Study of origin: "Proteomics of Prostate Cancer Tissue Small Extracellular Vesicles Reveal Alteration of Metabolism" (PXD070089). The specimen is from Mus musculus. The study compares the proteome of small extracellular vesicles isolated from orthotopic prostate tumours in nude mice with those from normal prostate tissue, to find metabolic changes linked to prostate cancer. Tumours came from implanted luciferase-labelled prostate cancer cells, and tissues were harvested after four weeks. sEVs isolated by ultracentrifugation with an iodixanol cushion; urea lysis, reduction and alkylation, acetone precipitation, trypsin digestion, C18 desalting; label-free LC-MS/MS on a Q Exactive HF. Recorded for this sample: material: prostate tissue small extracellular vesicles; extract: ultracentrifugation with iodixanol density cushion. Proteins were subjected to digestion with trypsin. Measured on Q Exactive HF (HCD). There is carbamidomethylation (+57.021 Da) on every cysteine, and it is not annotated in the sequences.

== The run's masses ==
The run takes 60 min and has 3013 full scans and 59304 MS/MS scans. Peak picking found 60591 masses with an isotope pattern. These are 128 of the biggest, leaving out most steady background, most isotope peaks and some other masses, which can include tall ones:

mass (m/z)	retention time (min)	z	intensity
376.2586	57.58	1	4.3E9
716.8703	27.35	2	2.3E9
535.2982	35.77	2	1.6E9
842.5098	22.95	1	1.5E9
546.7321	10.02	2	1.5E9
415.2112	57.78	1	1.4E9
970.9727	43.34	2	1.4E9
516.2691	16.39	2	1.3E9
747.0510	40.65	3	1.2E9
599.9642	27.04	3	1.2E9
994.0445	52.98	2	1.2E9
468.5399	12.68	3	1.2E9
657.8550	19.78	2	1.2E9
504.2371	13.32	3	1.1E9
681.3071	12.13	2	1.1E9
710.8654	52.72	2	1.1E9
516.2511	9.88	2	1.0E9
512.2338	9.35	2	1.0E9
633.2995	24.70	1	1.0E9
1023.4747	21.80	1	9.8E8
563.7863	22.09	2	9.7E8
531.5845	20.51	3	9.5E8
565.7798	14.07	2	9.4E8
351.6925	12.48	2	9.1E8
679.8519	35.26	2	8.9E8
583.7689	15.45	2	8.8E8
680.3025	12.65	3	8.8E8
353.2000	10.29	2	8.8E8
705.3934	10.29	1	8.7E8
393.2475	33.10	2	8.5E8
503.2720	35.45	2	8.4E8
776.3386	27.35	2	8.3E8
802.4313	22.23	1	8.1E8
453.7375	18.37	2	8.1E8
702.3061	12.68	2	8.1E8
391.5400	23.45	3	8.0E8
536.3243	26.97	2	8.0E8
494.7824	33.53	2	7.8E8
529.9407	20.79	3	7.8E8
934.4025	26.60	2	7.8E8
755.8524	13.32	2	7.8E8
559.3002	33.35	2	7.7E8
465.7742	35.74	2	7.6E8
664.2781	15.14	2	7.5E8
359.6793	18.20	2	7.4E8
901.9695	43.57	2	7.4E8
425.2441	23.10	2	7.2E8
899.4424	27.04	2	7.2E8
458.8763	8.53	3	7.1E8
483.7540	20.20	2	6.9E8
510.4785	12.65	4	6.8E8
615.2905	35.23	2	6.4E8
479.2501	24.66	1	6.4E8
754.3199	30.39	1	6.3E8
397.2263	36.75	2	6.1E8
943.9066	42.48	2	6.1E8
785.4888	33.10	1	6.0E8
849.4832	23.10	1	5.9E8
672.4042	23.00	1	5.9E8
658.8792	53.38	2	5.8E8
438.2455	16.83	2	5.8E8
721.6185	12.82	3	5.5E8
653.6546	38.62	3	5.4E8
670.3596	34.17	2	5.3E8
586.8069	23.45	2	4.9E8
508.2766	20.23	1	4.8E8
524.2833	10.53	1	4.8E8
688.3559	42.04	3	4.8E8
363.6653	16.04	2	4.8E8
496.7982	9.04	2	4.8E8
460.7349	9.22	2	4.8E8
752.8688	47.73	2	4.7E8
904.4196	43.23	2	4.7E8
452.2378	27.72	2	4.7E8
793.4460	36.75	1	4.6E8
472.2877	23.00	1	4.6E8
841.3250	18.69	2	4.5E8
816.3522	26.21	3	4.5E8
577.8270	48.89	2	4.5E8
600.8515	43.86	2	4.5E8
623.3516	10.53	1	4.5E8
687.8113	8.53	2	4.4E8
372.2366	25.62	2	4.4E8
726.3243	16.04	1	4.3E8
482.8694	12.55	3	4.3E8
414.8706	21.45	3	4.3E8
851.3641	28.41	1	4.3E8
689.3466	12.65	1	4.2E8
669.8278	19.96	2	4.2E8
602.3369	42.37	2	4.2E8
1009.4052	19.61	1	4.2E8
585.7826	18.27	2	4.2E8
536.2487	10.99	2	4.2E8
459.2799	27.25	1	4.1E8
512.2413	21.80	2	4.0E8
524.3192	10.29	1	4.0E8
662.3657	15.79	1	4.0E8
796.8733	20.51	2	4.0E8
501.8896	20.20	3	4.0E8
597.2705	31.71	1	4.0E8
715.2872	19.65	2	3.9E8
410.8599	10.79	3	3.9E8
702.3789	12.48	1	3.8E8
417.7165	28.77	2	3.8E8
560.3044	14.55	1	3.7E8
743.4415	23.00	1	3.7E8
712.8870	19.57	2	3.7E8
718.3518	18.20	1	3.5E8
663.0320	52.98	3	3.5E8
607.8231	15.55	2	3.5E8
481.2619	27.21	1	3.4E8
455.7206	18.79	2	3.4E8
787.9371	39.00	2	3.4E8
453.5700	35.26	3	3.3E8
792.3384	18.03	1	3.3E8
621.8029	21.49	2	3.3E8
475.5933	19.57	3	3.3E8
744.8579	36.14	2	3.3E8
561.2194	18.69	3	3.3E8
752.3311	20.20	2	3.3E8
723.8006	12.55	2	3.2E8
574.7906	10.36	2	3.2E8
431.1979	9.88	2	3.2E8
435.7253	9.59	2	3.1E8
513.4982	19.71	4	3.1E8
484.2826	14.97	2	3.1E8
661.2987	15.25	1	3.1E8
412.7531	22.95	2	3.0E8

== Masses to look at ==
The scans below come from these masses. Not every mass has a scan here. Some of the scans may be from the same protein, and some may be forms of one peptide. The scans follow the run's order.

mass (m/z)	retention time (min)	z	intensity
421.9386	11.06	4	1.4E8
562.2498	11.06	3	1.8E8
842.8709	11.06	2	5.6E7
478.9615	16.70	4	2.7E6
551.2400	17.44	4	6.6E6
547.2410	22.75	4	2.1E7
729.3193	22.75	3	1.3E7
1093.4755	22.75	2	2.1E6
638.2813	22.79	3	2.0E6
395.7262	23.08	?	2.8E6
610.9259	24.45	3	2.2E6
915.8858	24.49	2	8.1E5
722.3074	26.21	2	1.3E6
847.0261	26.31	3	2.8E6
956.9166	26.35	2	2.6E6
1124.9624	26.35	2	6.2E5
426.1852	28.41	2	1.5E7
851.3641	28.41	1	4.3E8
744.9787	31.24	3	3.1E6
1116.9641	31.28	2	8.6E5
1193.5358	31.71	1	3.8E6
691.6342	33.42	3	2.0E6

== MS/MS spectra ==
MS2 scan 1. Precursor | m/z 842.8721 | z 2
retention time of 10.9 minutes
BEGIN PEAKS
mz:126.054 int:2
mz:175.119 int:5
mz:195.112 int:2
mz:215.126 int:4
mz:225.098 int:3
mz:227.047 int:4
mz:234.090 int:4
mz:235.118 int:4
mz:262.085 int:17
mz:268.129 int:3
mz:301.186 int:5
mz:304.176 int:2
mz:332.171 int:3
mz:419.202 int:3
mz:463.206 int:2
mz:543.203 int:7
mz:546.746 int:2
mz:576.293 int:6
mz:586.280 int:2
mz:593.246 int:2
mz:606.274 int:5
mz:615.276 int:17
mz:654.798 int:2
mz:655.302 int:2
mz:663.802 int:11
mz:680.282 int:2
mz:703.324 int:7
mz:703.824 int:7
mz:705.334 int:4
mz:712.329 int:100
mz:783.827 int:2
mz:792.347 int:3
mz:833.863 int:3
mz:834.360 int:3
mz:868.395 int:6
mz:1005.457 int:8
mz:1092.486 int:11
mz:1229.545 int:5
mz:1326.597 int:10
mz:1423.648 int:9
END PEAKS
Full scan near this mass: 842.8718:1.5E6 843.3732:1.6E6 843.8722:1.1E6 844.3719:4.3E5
Best candidate: TCPPHSHYELCQR
Assignment confidence: firm, 99%
Fragment matches:
y1+ 175.119
y3+ 463.206
y4+ 576.293
y5+ 705.334
y6+ 868.395
y7+ 1005.457
y8+ 1092.486
y8++ 546.746
y9+ 1229.545
y9++ 615.276
y10+ 1326.597
y10++ 663.802
y11+ 1423.648
y11++ 712.329
y12++ 792.347
b2+ 262.085
b5+ 593.246
b6+ 680.282
y9-H2O++ 606.274
y10-H2O++ 654.798
y11-H2O++ 703.324
y12-NH3++ 783.827
a2+ 234.090
precursor-H2O++ 833.863
precursor-NH3++ 834.360
internal-PP 195.112
internal-HS 225.098
internal-PH 235.118
internal-PPH 332.171
internal-PPHS 419.202
y10-H2O++ iso1 655.302
y11-H2O++ iso1 703.824

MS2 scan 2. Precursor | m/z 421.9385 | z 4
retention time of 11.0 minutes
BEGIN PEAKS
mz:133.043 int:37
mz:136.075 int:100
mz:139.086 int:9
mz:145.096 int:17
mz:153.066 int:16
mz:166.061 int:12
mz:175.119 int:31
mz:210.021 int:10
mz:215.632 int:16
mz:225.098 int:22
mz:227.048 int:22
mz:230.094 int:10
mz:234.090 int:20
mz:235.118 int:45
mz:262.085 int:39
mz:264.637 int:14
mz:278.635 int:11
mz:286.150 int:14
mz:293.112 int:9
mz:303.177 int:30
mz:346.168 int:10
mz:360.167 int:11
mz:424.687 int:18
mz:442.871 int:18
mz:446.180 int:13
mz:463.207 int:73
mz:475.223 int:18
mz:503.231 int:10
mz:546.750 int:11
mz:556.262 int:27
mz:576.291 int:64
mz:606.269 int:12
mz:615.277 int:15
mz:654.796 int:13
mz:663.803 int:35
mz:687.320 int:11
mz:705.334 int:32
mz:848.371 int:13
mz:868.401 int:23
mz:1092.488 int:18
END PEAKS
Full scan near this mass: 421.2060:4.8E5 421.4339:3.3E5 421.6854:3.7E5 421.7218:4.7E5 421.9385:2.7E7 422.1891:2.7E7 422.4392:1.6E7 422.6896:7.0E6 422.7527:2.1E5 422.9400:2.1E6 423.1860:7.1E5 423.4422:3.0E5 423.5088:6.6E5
Same neutral mass as scan 1, at another charge and at about the same time. Shared peaks include scan 1's y3+, y4+, y5+, y6+, y8+, y8++, y9++ and y10++.
Best candidate: TCPPHSHYELCQR
Assignment confidence: firm, 99%
Fragment matches:
y1+ 175.119
y2+ 303.177
y3+ 463.207
y4+ 576.291
y5+ 705.334
y6+ 868.401
y7++ 503.231
y8+ 1092.488
y8++ 546.750
y9++ 615.277
y10++ 663.803
y10+++ 442.871
y11+++ 475.223
b2+ 262.085
y2-NH3+ 286.150
y3-NH3+ 446.180
y5-H2O+ 687.320
y9-H2O++ 606.269
y10-H2O++ 654.796
a2+ 234.090
internal-HS 225.098
internal-PH 235.118
internal-YE 293.112
internal-PPHSH 556.262
imm C(cam) 133.043
imm Y 136.075

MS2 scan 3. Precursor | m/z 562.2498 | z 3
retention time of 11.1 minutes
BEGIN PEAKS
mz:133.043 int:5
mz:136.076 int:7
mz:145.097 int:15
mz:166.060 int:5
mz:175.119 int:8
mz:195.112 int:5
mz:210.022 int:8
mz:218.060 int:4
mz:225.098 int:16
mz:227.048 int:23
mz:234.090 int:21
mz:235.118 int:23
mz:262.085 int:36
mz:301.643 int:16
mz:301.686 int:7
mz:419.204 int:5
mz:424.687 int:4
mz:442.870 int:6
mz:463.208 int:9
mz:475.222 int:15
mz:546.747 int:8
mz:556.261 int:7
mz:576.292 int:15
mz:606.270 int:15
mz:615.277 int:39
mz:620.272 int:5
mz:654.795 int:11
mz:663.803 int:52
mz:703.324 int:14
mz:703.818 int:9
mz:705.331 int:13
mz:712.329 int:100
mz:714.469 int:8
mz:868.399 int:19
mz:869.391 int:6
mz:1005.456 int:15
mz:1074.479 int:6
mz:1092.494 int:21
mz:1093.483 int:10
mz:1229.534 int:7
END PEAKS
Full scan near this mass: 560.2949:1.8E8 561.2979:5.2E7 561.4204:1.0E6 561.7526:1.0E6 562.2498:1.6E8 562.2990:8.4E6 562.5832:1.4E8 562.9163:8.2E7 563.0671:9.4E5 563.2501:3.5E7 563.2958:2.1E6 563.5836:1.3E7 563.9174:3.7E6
Same neutral mass as scan 1, in a different charge state and at about the same time. The peaks in common include that scan's y5+, y6+, y7+, y8+, y8++, y9++, y10++ and y11++.
Best candidate: TCPPHSHYELCQR
Assignment confidence: firm, 99%
Fragment matches:
y1+ 175.119
y3+ 463.208
y4+ 576.292
y5+ 705.331
y6+ 868.399
y7+ 1005.456
y8+ 1092.494
y8++ 546.747
y9++ 615.277
y10++ 663.803
y10+++ 442.870
y11++ 712.329
y11+++ 475.222
b2+ 262.085
y8-H2O+ 1074.479
y9-H2O++ 606.270
y10-H2O++ 654.795
y11-H2O++ 703.324
y11-NH3++ 703.818
a2+ 234.090
internal-PP 195.112
internal-HS 225.098
internal-PH 235.118
internal-PPHS 419.204
internal-PPHSH 556.261
imm C(cam) 133.043
imm Y 136.076

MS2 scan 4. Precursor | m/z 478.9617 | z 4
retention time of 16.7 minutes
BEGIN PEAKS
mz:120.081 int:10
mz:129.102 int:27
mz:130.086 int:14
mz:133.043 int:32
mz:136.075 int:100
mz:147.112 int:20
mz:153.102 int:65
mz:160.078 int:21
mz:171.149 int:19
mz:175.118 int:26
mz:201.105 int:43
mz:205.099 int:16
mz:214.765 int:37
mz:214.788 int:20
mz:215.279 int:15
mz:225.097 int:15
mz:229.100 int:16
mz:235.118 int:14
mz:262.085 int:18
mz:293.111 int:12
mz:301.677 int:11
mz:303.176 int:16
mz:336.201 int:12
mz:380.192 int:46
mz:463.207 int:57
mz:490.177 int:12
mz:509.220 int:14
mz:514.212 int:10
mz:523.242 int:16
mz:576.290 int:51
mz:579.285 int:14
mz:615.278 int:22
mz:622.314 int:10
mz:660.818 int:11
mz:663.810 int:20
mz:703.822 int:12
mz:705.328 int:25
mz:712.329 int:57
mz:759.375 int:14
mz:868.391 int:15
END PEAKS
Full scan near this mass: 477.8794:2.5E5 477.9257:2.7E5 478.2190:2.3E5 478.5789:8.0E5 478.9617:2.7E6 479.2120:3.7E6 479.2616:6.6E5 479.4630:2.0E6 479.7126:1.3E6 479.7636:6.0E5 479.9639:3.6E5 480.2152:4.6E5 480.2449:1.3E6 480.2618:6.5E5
Relative to scan 1, the neutral mass is about 228.09 Da heavier. Shared peaks include scan 1's y1+, y3+, y4+, y5+, y6+, y9++, y10++ and y11++. Moved by the same mass: scan 1's b2+ to 490.177 (b4+ here).
Best candidate: PMTCPPHSHYELCQR
Assignment confidence: firm, 99%
Fragment matches:
y1+ 175.118
y2+ 303.176
y3+ 463.207
y4+ 576.290
y5+ 705.328
y6+ 868.391
y9++ 615.278
y10++ 663.810
y11++ 712.329
b2+ 229.100
b4+ 490.177
y11-NH3++ 703.822
b9-H2O++ 514.212
a2+ 201.105
internal-HS 225.097
internal-PH 235.118
internal-TC 262.085
internal-YE 293.111
imm C(cam) 133.043
imm Y 136.075

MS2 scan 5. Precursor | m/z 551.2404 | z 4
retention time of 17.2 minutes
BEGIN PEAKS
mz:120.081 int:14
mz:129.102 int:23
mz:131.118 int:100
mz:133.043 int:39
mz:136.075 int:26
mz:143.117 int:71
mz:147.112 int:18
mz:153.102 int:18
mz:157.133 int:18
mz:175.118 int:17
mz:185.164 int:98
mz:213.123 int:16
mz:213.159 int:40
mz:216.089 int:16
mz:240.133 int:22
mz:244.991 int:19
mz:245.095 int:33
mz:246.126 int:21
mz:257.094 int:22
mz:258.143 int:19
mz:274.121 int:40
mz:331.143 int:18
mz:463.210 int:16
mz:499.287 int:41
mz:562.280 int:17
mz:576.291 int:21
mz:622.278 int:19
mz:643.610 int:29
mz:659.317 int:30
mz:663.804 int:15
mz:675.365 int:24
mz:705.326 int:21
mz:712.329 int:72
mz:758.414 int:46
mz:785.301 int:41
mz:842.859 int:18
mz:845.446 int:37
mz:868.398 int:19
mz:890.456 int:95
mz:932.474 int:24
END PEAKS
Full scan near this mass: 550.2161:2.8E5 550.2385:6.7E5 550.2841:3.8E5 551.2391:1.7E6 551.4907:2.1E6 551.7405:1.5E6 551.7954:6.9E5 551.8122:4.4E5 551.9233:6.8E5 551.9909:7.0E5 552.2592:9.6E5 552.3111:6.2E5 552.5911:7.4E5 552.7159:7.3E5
Relative to scan 4, the neutral mass is about 289.11 Da heavier. Recurring here: scan 4's y1+, y3+, y4+, y5+, y6+, y10++ and y11++.
Best candidate: LCPM[Oxidation]TCPPHSHYELCQR
Assignment confidence: fair, 80%
Other contenders: LCP[Oxidation]MTCPPHSHYELCQR [speculative, 20%]
The peaks do not settle the modification site.
Fragment matches (best match):
y1+ 175.118
y3+ 463.210
y4+ 576.291
y5+ 705.326
y6+ 868.398
y10++ 663.804
y11++ 712.329
y13++ 842.859
y15+++ 643.610
b2+ 274.121
a2+ 246.126
imm C(cam) 133.043
imm Y 136.075

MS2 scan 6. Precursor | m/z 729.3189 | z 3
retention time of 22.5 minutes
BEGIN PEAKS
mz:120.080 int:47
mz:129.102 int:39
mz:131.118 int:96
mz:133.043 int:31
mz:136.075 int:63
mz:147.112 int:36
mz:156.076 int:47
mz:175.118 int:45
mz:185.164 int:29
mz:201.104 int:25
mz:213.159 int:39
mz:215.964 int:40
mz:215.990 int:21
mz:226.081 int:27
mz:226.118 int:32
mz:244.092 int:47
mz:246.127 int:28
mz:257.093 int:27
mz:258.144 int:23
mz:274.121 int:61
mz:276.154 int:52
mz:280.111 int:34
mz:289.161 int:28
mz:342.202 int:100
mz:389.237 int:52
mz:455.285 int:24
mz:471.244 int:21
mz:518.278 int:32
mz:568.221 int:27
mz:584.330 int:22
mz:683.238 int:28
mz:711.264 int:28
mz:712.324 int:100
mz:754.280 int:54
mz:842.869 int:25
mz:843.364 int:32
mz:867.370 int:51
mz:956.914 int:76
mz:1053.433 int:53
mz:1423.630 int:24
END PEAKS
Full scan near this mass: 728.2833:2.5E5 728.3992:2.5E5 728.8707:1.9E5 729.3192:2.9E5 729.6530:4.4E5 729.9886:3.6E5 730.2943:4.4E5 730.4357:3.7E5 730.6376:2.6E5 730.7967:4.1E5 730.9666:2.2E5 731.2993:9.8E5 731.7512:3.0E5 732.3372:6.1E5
Relative to scan 1, the neutral mass is about 501.21 Da heavier. The peaks in common include scan 1's y1+, y11+ and y11++.
Best candidate: LCPMTCPPHSHYELCQR
Assignment confidence: fair, 75%
Fragment matches:
y1+ 175.118
y11+ 1423.630
y11++ 712.324
y13++ 842.869
y15++ 956.914
b2+ 274.121
a2+ 246.127
imm C(cam) 133.043
imm Y 136.075
y13++ iso1 843.364

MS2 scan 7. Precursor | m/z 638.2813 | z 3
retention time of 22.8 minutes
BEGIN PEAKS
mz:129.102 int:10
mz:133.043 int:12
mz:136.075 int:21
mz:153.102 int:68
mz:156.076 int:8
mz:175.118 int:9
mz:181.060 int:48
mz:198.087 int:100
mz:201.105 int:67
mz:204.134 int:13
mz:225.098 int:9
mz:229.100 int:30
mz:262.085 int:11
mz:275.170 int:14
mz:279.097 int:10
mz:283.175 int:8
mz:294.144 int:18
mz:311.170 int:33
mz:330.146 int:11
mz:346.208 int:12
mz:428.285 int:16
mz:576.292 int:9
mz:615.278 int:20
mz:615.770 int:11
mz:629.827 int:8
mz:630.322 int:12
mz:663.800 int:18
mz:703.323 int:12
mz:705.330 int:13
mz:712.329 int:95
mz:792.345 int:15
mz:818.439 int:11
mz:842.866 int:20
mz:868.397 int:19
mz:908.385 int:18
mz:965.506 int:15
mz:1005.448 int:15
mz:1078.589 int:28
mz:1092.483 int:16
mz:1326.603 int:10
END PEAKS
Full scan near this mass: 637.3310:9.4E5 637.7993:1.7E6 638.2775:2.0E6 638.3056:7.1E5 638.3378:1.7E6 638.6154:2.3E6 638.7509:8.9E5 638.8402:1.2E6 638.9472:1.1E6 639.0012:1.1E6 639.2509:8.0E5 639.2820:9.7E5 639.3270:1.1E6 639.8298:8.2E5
Same neutral mass as scan 4, in a different charge state, but 6 min later. Recurring here: that scan's b2+, y1+, y4+, y5+, y6+, y9++, y10++ and y11++.
Best candidate: PMTCPPHSHYELCQR
Assignment confidence: firm, 99%
Fragment matches:
y1+ 175.118
y4+ 576.292
y5+ 705.330
y6+ 868.397
y7+ 1005.448
y8+ 1092.483
y9++ 615.278
y10+ 1326.603
y10++ 663.800
y11++ 712.329
y12++ 792.345
y13++ 842.866
b2+ 229.100
b3+ 330.146
b8+ 908.385
y11-H2O++ 703.323
a2+ 201.105
internal-HS 225.098
internal-TC 262.085
imm C(cam) 133.043
imm Y 136.075

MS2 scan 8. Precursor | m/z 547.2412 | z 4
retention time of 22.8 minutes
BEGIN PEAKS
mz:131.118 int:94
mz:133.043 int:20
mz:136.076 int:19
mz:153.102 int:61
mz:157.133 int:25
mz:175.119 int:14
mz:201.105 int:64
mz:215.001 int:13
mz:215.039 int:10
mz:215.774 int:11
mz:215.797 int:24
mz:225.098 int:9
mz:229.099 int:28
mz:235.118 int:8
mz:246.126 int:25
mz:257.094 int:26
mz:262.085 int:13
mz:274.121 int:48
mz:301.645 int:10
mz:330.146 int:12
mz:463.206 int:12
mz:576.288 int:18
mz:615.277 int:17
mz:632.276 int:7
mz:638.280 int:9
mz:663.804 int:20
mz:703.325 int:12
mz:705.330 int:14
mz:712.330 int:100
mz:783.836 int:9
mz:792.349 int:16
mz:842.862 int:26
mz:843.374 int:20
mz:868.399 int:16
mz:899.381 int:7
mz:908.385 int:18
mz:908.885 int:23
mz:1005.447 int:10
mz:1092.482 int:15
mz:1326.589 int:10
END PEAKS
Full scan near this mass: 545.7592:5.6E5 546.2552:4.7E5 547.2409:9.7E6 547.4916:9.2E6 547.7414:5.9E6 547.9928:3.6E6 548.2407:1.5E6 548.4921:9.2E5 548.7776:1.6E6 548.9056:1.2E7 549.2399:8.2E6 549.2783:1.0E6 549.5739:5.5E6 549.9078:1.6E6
Compared with scan 7, the neutral mass is about 273.11 Da heavier. The peaks in common include scan 7's y7+, y8+, y9++, y10+, y10++, y11++, y12++ and y13++.
Best candidate: LCPMTCPPHSHYELCQR
Assignment confidence: firm, 99%
Fragment matches:
y1+ 175.119
y3+ 463.206
y4+ 576.288
y5+ 705.330
y6+ 868.399
y7+ 1005.447
y8+ 1092.482
y9++ 615.277
y10+ 1326.589
y10++ 663.804
y11++ 712.330
y12++ 792.349
y13++ 842.862
y14++ 908.385
y15+++ 638.280
b2+ 274.121
y11-H2O++ 703.325
y12-NH3++ 783.836
y14-H2O++ 899.381
a2+ 246.126
internal-PM-CO 201.105
internal-HS 225.098
internal-PM 229.099
internal-PH 235.118
internal-TC 262.085
internal-PMT 330.146
imm C(cam) 133.043
imm Y 136.076
y14++ iso1 908.885

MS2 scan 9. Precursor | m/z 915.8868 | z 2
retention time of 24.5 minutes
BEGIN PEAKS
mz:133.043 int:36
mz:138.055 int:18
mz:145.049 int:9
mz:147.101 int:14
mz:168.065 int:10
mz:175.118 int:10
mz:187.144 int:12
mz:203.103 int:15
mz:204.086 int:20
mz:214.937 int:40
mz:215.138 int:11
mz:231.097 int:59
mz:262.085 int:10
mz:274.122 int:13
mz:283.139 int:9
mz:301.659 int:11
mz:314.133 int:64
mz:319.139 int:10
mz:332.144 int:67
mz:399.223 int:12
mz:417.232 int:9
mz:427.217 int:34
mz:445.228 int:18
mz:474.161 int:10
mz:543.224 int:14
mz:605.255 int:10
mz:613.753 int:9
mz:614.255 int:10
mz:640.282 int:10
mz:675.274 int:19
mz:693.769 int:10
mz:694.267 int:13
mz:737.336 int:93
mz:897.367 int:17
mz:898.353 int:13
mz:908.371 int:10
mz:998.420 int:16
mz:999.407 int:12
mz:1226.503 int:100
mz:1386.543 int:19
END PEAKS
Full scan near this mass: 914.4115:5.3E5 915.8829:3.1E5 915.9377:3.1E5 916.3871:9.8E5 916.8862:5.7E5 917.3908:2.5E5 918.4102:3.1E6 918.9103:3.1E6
Best candidate: TETLCPMTCPPHSHY
Assignment confidence: firm, 99%
Fragment matches:
y2+ 319.139
y4+ 543.224
y5+ 640.282
y6+ 737.336
y7+ 897.367
y8+ 998.420
y10+ 1226.503
y10++ 613.753
y11+ 1386.543
y11++ 693.769
b2+ 231.097
b3+ 332.144
b4+ 445.228
b5+ 605.255
b3-H2O+ 314.133
b4-H2O+ 427.217
a2+ 203.103
a4+ 417.232
internal-TL-CO 187.144
internal-TL 215.138
internal-TC 262.085
internal-LC 274.122
imm C(cam) 133.043
y10++ iso1 614.255
y11++ iso1 694.267

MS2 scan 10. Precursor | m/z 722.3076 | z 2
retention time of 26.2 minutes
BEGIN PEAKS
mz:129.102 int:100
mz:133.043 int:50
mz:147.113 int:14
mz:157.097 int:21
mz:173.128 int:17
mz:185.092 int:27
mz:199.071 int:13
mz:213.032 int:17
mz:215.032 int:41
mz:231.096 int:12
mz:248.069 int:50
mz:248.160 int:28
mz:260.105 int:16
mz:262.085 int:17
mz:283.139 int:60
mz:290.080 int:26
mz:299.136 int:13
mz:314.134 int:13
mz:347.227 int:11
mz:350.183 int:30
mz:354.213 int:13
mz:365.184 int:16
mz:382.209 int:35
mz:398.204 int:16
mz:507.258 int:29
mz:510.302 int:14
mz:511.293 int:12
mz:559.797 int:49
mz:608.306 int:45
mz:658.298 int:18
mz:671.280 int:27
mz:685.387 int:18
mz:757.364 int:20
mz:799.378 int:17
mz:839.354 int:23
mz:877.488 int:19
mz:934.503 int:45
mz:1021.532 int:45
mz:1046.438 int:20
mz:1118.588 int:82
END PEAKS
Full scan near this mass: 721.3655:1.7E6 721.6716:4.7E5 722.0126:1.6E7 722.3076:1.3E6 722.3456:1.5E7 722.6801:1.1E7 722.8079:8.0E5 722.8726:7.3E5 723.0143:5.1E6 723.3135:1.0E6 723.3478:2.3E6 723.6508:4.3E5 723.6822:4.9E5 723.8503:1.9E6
Best candidate: TETLCPMTCPPH
Assignment confidence: tentative, 40%
Fragment matches:
y3+ 350.183
y7+ 839.354
b2+ 231.096
b3-H2O+ 314.134
imm C(cam) 133.043

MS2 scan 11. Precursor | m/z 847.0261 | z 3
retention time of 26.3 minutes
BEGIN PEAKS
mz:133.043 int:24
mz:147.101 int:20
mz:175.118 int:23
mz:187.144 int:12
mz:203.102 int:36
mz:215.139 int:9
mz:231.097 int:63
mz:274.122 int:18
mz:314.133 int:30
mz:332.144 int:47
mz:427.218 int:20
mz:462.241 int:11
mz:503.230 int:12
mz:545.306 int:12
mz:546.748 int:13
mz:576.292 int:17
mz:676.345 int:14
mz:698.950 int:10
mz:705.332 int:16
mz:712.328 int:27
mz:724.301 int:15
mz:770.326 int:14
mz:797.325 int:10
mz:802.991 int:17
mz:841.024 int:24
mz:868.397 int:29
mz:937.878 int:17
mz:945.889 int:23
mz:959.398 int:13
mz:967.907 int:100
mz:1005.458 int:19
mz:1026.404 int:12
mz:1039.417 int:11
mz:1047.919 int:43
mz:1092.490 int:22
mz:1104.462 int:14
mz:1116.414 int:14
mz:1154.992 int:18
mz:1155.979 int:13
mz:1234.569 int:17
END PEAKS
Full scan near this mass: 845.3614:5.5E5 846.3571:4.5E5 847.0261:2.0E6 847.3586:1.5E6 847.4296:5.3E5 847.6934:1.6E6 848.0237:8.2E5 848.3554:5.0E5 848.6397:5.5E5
Best candidate: no peptide assigned

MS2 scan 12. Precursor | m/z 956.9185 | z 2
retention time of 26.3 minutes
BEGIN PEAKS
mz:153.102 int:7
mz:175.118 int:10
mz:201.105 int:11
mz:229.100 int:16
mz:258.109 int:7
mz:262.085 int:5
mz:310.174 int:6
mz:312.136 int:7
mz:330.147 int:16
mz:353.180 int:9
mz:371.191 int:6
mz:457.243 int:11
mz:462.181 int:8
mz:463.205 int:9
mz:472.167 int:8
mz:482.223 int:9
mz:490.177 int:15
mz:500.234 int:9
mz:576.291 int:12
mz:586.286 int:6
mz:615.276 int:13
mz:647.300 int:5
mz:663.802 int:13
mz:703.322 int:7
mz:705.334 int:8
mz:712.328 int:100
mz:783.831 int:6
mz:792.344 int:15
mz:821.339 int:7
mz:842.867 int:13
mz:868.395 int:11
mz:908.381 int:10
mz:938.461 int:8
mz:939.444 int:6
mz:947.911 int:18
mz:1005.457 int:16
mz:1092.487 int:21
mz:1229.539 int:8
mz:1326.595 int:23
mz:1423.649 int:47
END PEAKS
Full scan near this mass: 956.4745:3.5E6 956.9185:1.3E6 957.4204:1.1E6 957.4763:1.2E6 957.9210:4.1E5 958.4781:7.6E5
The same neutral mass as scan 7, at another charge, but 4 min later. Shared peaks include scan 7's y7+, y8+, y9++, y10+, y10++, y11++, y12++ and y13++.
Best candidate: PMTCPPHSHYELCQR
Assignment confidence: firm, 99%
Fragment matches:
y1+ 175.118
y3+ 463.205
y4+ 576.291
y5+ 705.334
y6+ 868.395
y7+ 1005.457
y8+ 1092.487
y9+ 1229.539
y9++ 615.276
y10+ 1326.595
y10++ 663.802
y11+ 1423.649
y11++ 712.328
y12++ 792.344
y13++ 842.867
b2+ 229.100
b3+ 330.147
b4+ 490.177
b7+ 821.339
y11-H2O++ 703.322
y12-NH3++ 783.831
b3-H2O+ 312.136
b4-H2O+ 472.167
a2+ 201.105
a4+ 462.181
precursor-H2O++ 947.911
internal-TC 262.085

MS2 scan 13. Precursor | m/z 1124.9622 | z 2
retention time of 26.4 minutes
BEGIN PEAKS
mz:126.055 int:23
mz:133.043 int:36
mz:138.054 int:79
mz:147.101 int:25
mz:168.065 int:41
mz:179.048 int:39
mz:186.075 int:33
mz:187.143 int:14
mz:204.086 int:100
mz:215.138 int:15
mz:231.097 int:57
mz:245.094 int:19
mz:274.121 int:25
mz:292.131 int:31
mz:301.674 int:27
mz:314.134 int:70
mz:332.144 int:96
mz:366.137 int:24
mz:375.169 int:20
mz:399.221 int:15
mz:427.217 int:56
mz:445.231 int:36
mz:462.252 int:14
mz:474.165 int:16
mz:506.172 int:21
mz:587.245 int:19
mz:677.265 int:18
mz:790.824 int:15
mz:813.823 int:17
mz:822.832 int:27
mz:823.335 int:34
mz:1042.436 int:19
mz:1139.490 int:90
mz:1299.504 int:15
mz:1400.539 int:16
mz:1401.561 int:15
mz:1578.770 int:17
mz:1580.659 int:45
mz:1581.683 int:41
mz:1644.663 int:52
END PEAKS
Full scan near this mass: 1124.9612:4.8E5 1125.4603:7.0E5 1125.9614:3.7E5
Against scan 9, the neutral mass is about 418.15 Da heavier. Recurring here: that scan's b2+, b3+ and b4+. Moved by the same mass, divided by the ion's charge: that scan's y10+ to 1644.663 (y13+ here), y10++ to 822.832 (y13++ here).
Best candidate: TETLCPM[Oxidation]TCPPHSHYELC
Assignment confidence: good, 85%
Other contenders: TETLCP[Oxidation]MTCPPHSHYELC [speculative, 10%]
The peaks do not settle the modification site.
Fragment matches (best match):
y1+ 179.048
y2+ 292.131
y8+ 1042.436
y9+ 1139.490
y13+ 1644.663
y13++ 822.832
b2+ 231.097
b3+ 332.144
b4+ 445.231
y2-H2O+ 274.121
y13-CH4SO+ 1580.659
y13-H2O++ 813.823
b3-H2O+ 314.134
b4-H2O+ 427.217
b5-H2O+ 587.245
internal-TL-CO 187.143
internal-TL 215.138
internal-PM[Oxidation] 245.094
internal-TLC 375.169
internal-CPM[Oxidation]T 506.172
imm C(cam) 133.043
y13++ iso1 823.335

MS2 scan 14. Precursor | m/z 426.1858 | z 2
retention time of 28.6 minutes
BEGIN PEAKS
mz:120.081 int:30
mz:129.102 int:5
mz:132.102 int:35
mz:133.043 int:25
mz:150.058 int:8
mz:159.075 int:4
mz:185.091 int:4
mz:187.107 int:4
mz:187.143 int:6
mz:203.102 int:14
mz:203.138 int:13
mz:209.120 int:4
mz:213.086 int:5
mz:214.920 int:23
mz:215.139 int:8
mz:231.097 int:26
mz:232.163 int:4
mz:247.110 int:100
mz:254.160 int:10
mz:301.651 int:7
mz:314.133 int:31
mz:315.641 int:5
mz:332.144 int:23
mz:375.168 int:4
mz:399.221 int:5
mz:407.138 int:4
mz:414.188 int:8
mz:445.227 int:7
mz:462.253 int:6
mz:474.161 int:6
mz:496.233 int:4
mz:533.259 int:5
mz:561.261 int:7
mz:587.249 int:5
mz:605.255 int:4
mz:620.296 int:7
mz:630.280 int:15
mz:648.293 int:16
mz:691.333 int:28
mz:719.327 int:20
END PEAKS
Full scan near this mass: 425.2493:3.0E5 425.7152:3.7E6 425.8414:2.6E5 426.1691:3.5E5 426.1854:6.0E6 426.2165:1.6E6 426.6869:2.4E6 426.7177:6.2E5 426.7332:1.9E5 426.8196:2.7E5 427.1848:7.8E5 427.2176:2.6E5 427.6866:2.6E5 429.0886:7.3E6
Against scan 9, the neutral mass is about 979.40 Da lighter. The peaks in common include that scan's b2+, b3+, b4+ and b5+. Moved by the same mass: scan 9's y11+ to 407.138 (y3+ here).
Best candidate: TETLCPM
Assignment confidence: firm, 98%
Fragment matches:
y1+ 150.058
y2+ 247.110
y3+ 407.138
b2+ 231.097
b3+ 332.144
b4+ 445.227
b5+ 605.255
b2-H2O+ 213.086
b3-H2O+ 314.133
b5-H2O+ 587.249
a2+ 203.102
internal-TL-CO 187.143
internal-TL 215.139
internal-TLC 375.168
imm C(cam) 133.043

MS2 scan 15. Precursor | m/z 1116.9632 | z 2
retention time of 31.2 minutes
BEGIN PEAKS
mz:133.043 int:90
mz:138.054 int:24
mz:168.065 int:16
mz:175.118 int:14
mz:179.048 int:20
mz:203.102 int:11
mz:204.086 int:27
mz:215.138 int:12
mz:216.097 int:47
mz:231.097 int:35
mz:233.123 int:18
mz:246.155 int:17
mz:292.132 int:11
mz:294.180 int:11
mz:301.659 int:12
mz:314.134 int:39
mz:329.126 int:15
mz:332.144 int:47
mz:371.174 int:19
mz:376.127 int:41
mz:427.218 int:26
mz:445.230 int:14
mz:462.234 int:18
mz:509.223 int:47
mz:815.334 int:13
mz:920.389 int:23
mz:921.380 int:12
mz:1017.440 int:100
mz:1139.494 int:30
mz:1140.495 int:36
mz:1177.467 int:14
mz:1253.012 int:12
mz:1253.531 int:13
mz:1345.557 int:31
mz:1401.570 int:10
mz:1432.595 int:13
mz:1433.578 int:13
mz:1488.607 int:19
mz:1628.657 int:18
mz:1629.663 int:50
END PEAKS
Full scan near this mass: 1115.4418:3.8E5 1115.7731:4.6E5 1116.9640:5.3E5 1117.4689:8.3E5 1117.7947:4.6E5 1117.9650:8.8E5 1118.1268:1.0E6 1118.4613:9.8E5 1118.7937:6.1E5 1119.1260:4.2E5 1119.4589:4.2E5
Compared with scan 13, this peptide measures about 16.00 Da lighter. Shared peaks include scan 13's b2+, b3+, b4+, y1+, y2+ and y9+. Moved by the same mass: scan 13's y13+ to 1628.657.
Best candidate: TETLCPMTCPPHSHYELC
Assignment confidence: good, 90%
Fragment matches:
y1+ 179.048
y2+ 292.132
y9+ 1139.494
y13+ 1628.657
b2+ 231.097
b3+ 332.144
b4+ 445.230
b3-H2O+ 314.134
b4-H2O+ 427.218
b7-H2O+ 815.334
a2+ 203.102
internal-LCP 371.174
imm C(cam) 133.043
y9+ iso1 1140.495

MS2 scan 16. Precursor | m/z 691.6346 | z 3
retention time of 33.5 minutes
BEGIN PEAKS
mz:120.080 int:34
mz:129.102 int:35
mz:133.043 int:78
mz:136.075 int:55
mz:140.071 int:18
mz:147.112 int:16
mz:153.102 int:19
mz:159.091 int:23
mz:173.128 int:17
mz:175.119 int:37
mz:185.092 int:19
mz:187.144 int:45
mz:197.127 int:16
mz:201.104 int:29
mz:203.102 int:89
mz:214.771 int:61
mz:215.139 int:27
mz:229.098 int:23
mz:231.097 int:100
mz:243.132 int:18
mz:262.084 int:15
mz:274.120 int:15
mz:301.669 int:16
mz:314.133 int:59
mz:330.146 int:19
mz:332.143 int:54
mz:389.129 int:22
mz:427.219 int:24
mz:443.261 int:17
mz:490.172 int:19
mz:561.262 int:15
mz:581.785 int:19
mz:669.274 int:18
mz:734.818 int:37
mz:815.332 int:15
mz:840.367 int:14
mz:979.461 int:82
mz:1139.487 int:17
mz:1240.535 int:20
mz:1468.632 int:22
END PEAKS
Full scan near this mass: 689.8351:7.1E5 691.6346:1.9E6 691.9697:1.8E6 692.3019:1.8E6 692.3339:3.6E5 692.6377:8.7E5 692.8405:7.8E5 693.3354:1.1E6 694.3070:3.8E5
Against scan 15, this peptide measures about 160.03 Da lighter. Recurring here: that scan's b2+ and b3+. Shifted by that mass: that scan's y9+ to 979.461 (y8+ here), y13+ to 1468.632 (y12+ here).
Best candidate: TETLCPMTCPPHSHYEL
Assignment confidence: good, 90%
Fragment matches:
y4+ 561.262
y8+ 979.461
y9+ 1139.487
y10+ 1240.535
y12+ 1468.632
y12++ 734.818
b2+ 231.097
b3+ 332.143
y2-H2O+ 243.132
b3-H2O+ 314.133
b4-H2O+ 427.219
b7-H2O+ 815.332
a2+ 203.102
internal-TL-CO 187.144
internal-TL-H2O 197.127
internal-PM-CO 201.104
internal-TL 215.139
internal-PM 229.098
internal-TC 262.084
internal-LC 274.120
internal-PMT 330.146
internal-CPM 389.129
imm C(cam) 133.043
imm Y 136.075

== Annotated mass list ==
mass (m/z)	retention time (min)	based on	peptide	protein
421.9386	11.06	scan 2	TCPPHSHYELCQR	Fcgbpl1
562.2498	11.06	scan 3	TCPPHSHYELCQR	Fcgbpl1
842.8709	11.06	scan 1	TCPPHSHYELCQR	Fcgbpl1
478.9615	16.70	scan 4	PMTCPPHSHYELCQR	Fcgbpl1
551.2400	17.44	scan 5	LCPM[Oxidation]TCPPHSHYELCQR (site uncertain)	Fcgbpl1
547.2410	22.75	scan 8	LCPMTCPPHSHYELCQR	Fcgbpl1
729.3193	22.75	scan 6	LCPMTCPPHSHYELCQR (uncertain)	Fcgbpl1, if the peptide is right
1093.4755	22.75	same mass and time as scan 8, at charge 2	LCPMTCPPHSHYELCQR	Fcgbpl1
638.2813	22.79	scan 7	PMTCPPHSHYELCQR	Fcgbpl1
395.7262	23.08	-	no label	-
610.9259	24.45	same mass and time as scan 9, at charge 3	TETLCPMTCPPHSHY	Fcgbpl1
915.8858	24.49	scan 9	TETLCPMTCPPHSHY	Fcgbpl1
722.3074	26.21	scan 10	TETLCPMTCPPH (only a guess)	Fcgbpl1, if the peptide is right
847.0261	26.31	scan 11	no label	-
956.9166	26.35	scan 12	PMTCPPHSHYELCQR	Fcgbpl1
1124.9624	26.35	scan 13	TETLCPM[Oxidation]TCPPHSHYELC (site uncertain)	Fcgbpl1
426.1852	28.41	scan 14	TETLCPM	Fcgbpl1
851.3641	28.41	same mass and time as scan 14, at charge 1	TETLCPM	Fcgbpl1
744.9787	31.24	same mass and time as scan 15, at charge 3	TETLCPMTCPPHSHYELC	Fcgbpl1
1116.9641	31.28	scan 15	TETLCPMTCPPHSHYELC	Fcgbpl1
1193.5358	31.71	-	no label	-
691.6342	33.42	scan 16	TETLCPMTCPPHSHYEL	Fcgbpl1

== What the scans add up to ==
- Scans 1, 2, 3, 4, 5, 7, 8, 9, 12, 13, 14, 15 and 16: 7 peptides of Mucin-2 (Fcgbpl1, E9PVG8). These scans cover residues 710-729 of its 2581 residues. Scans 6 and 10 may belong here too.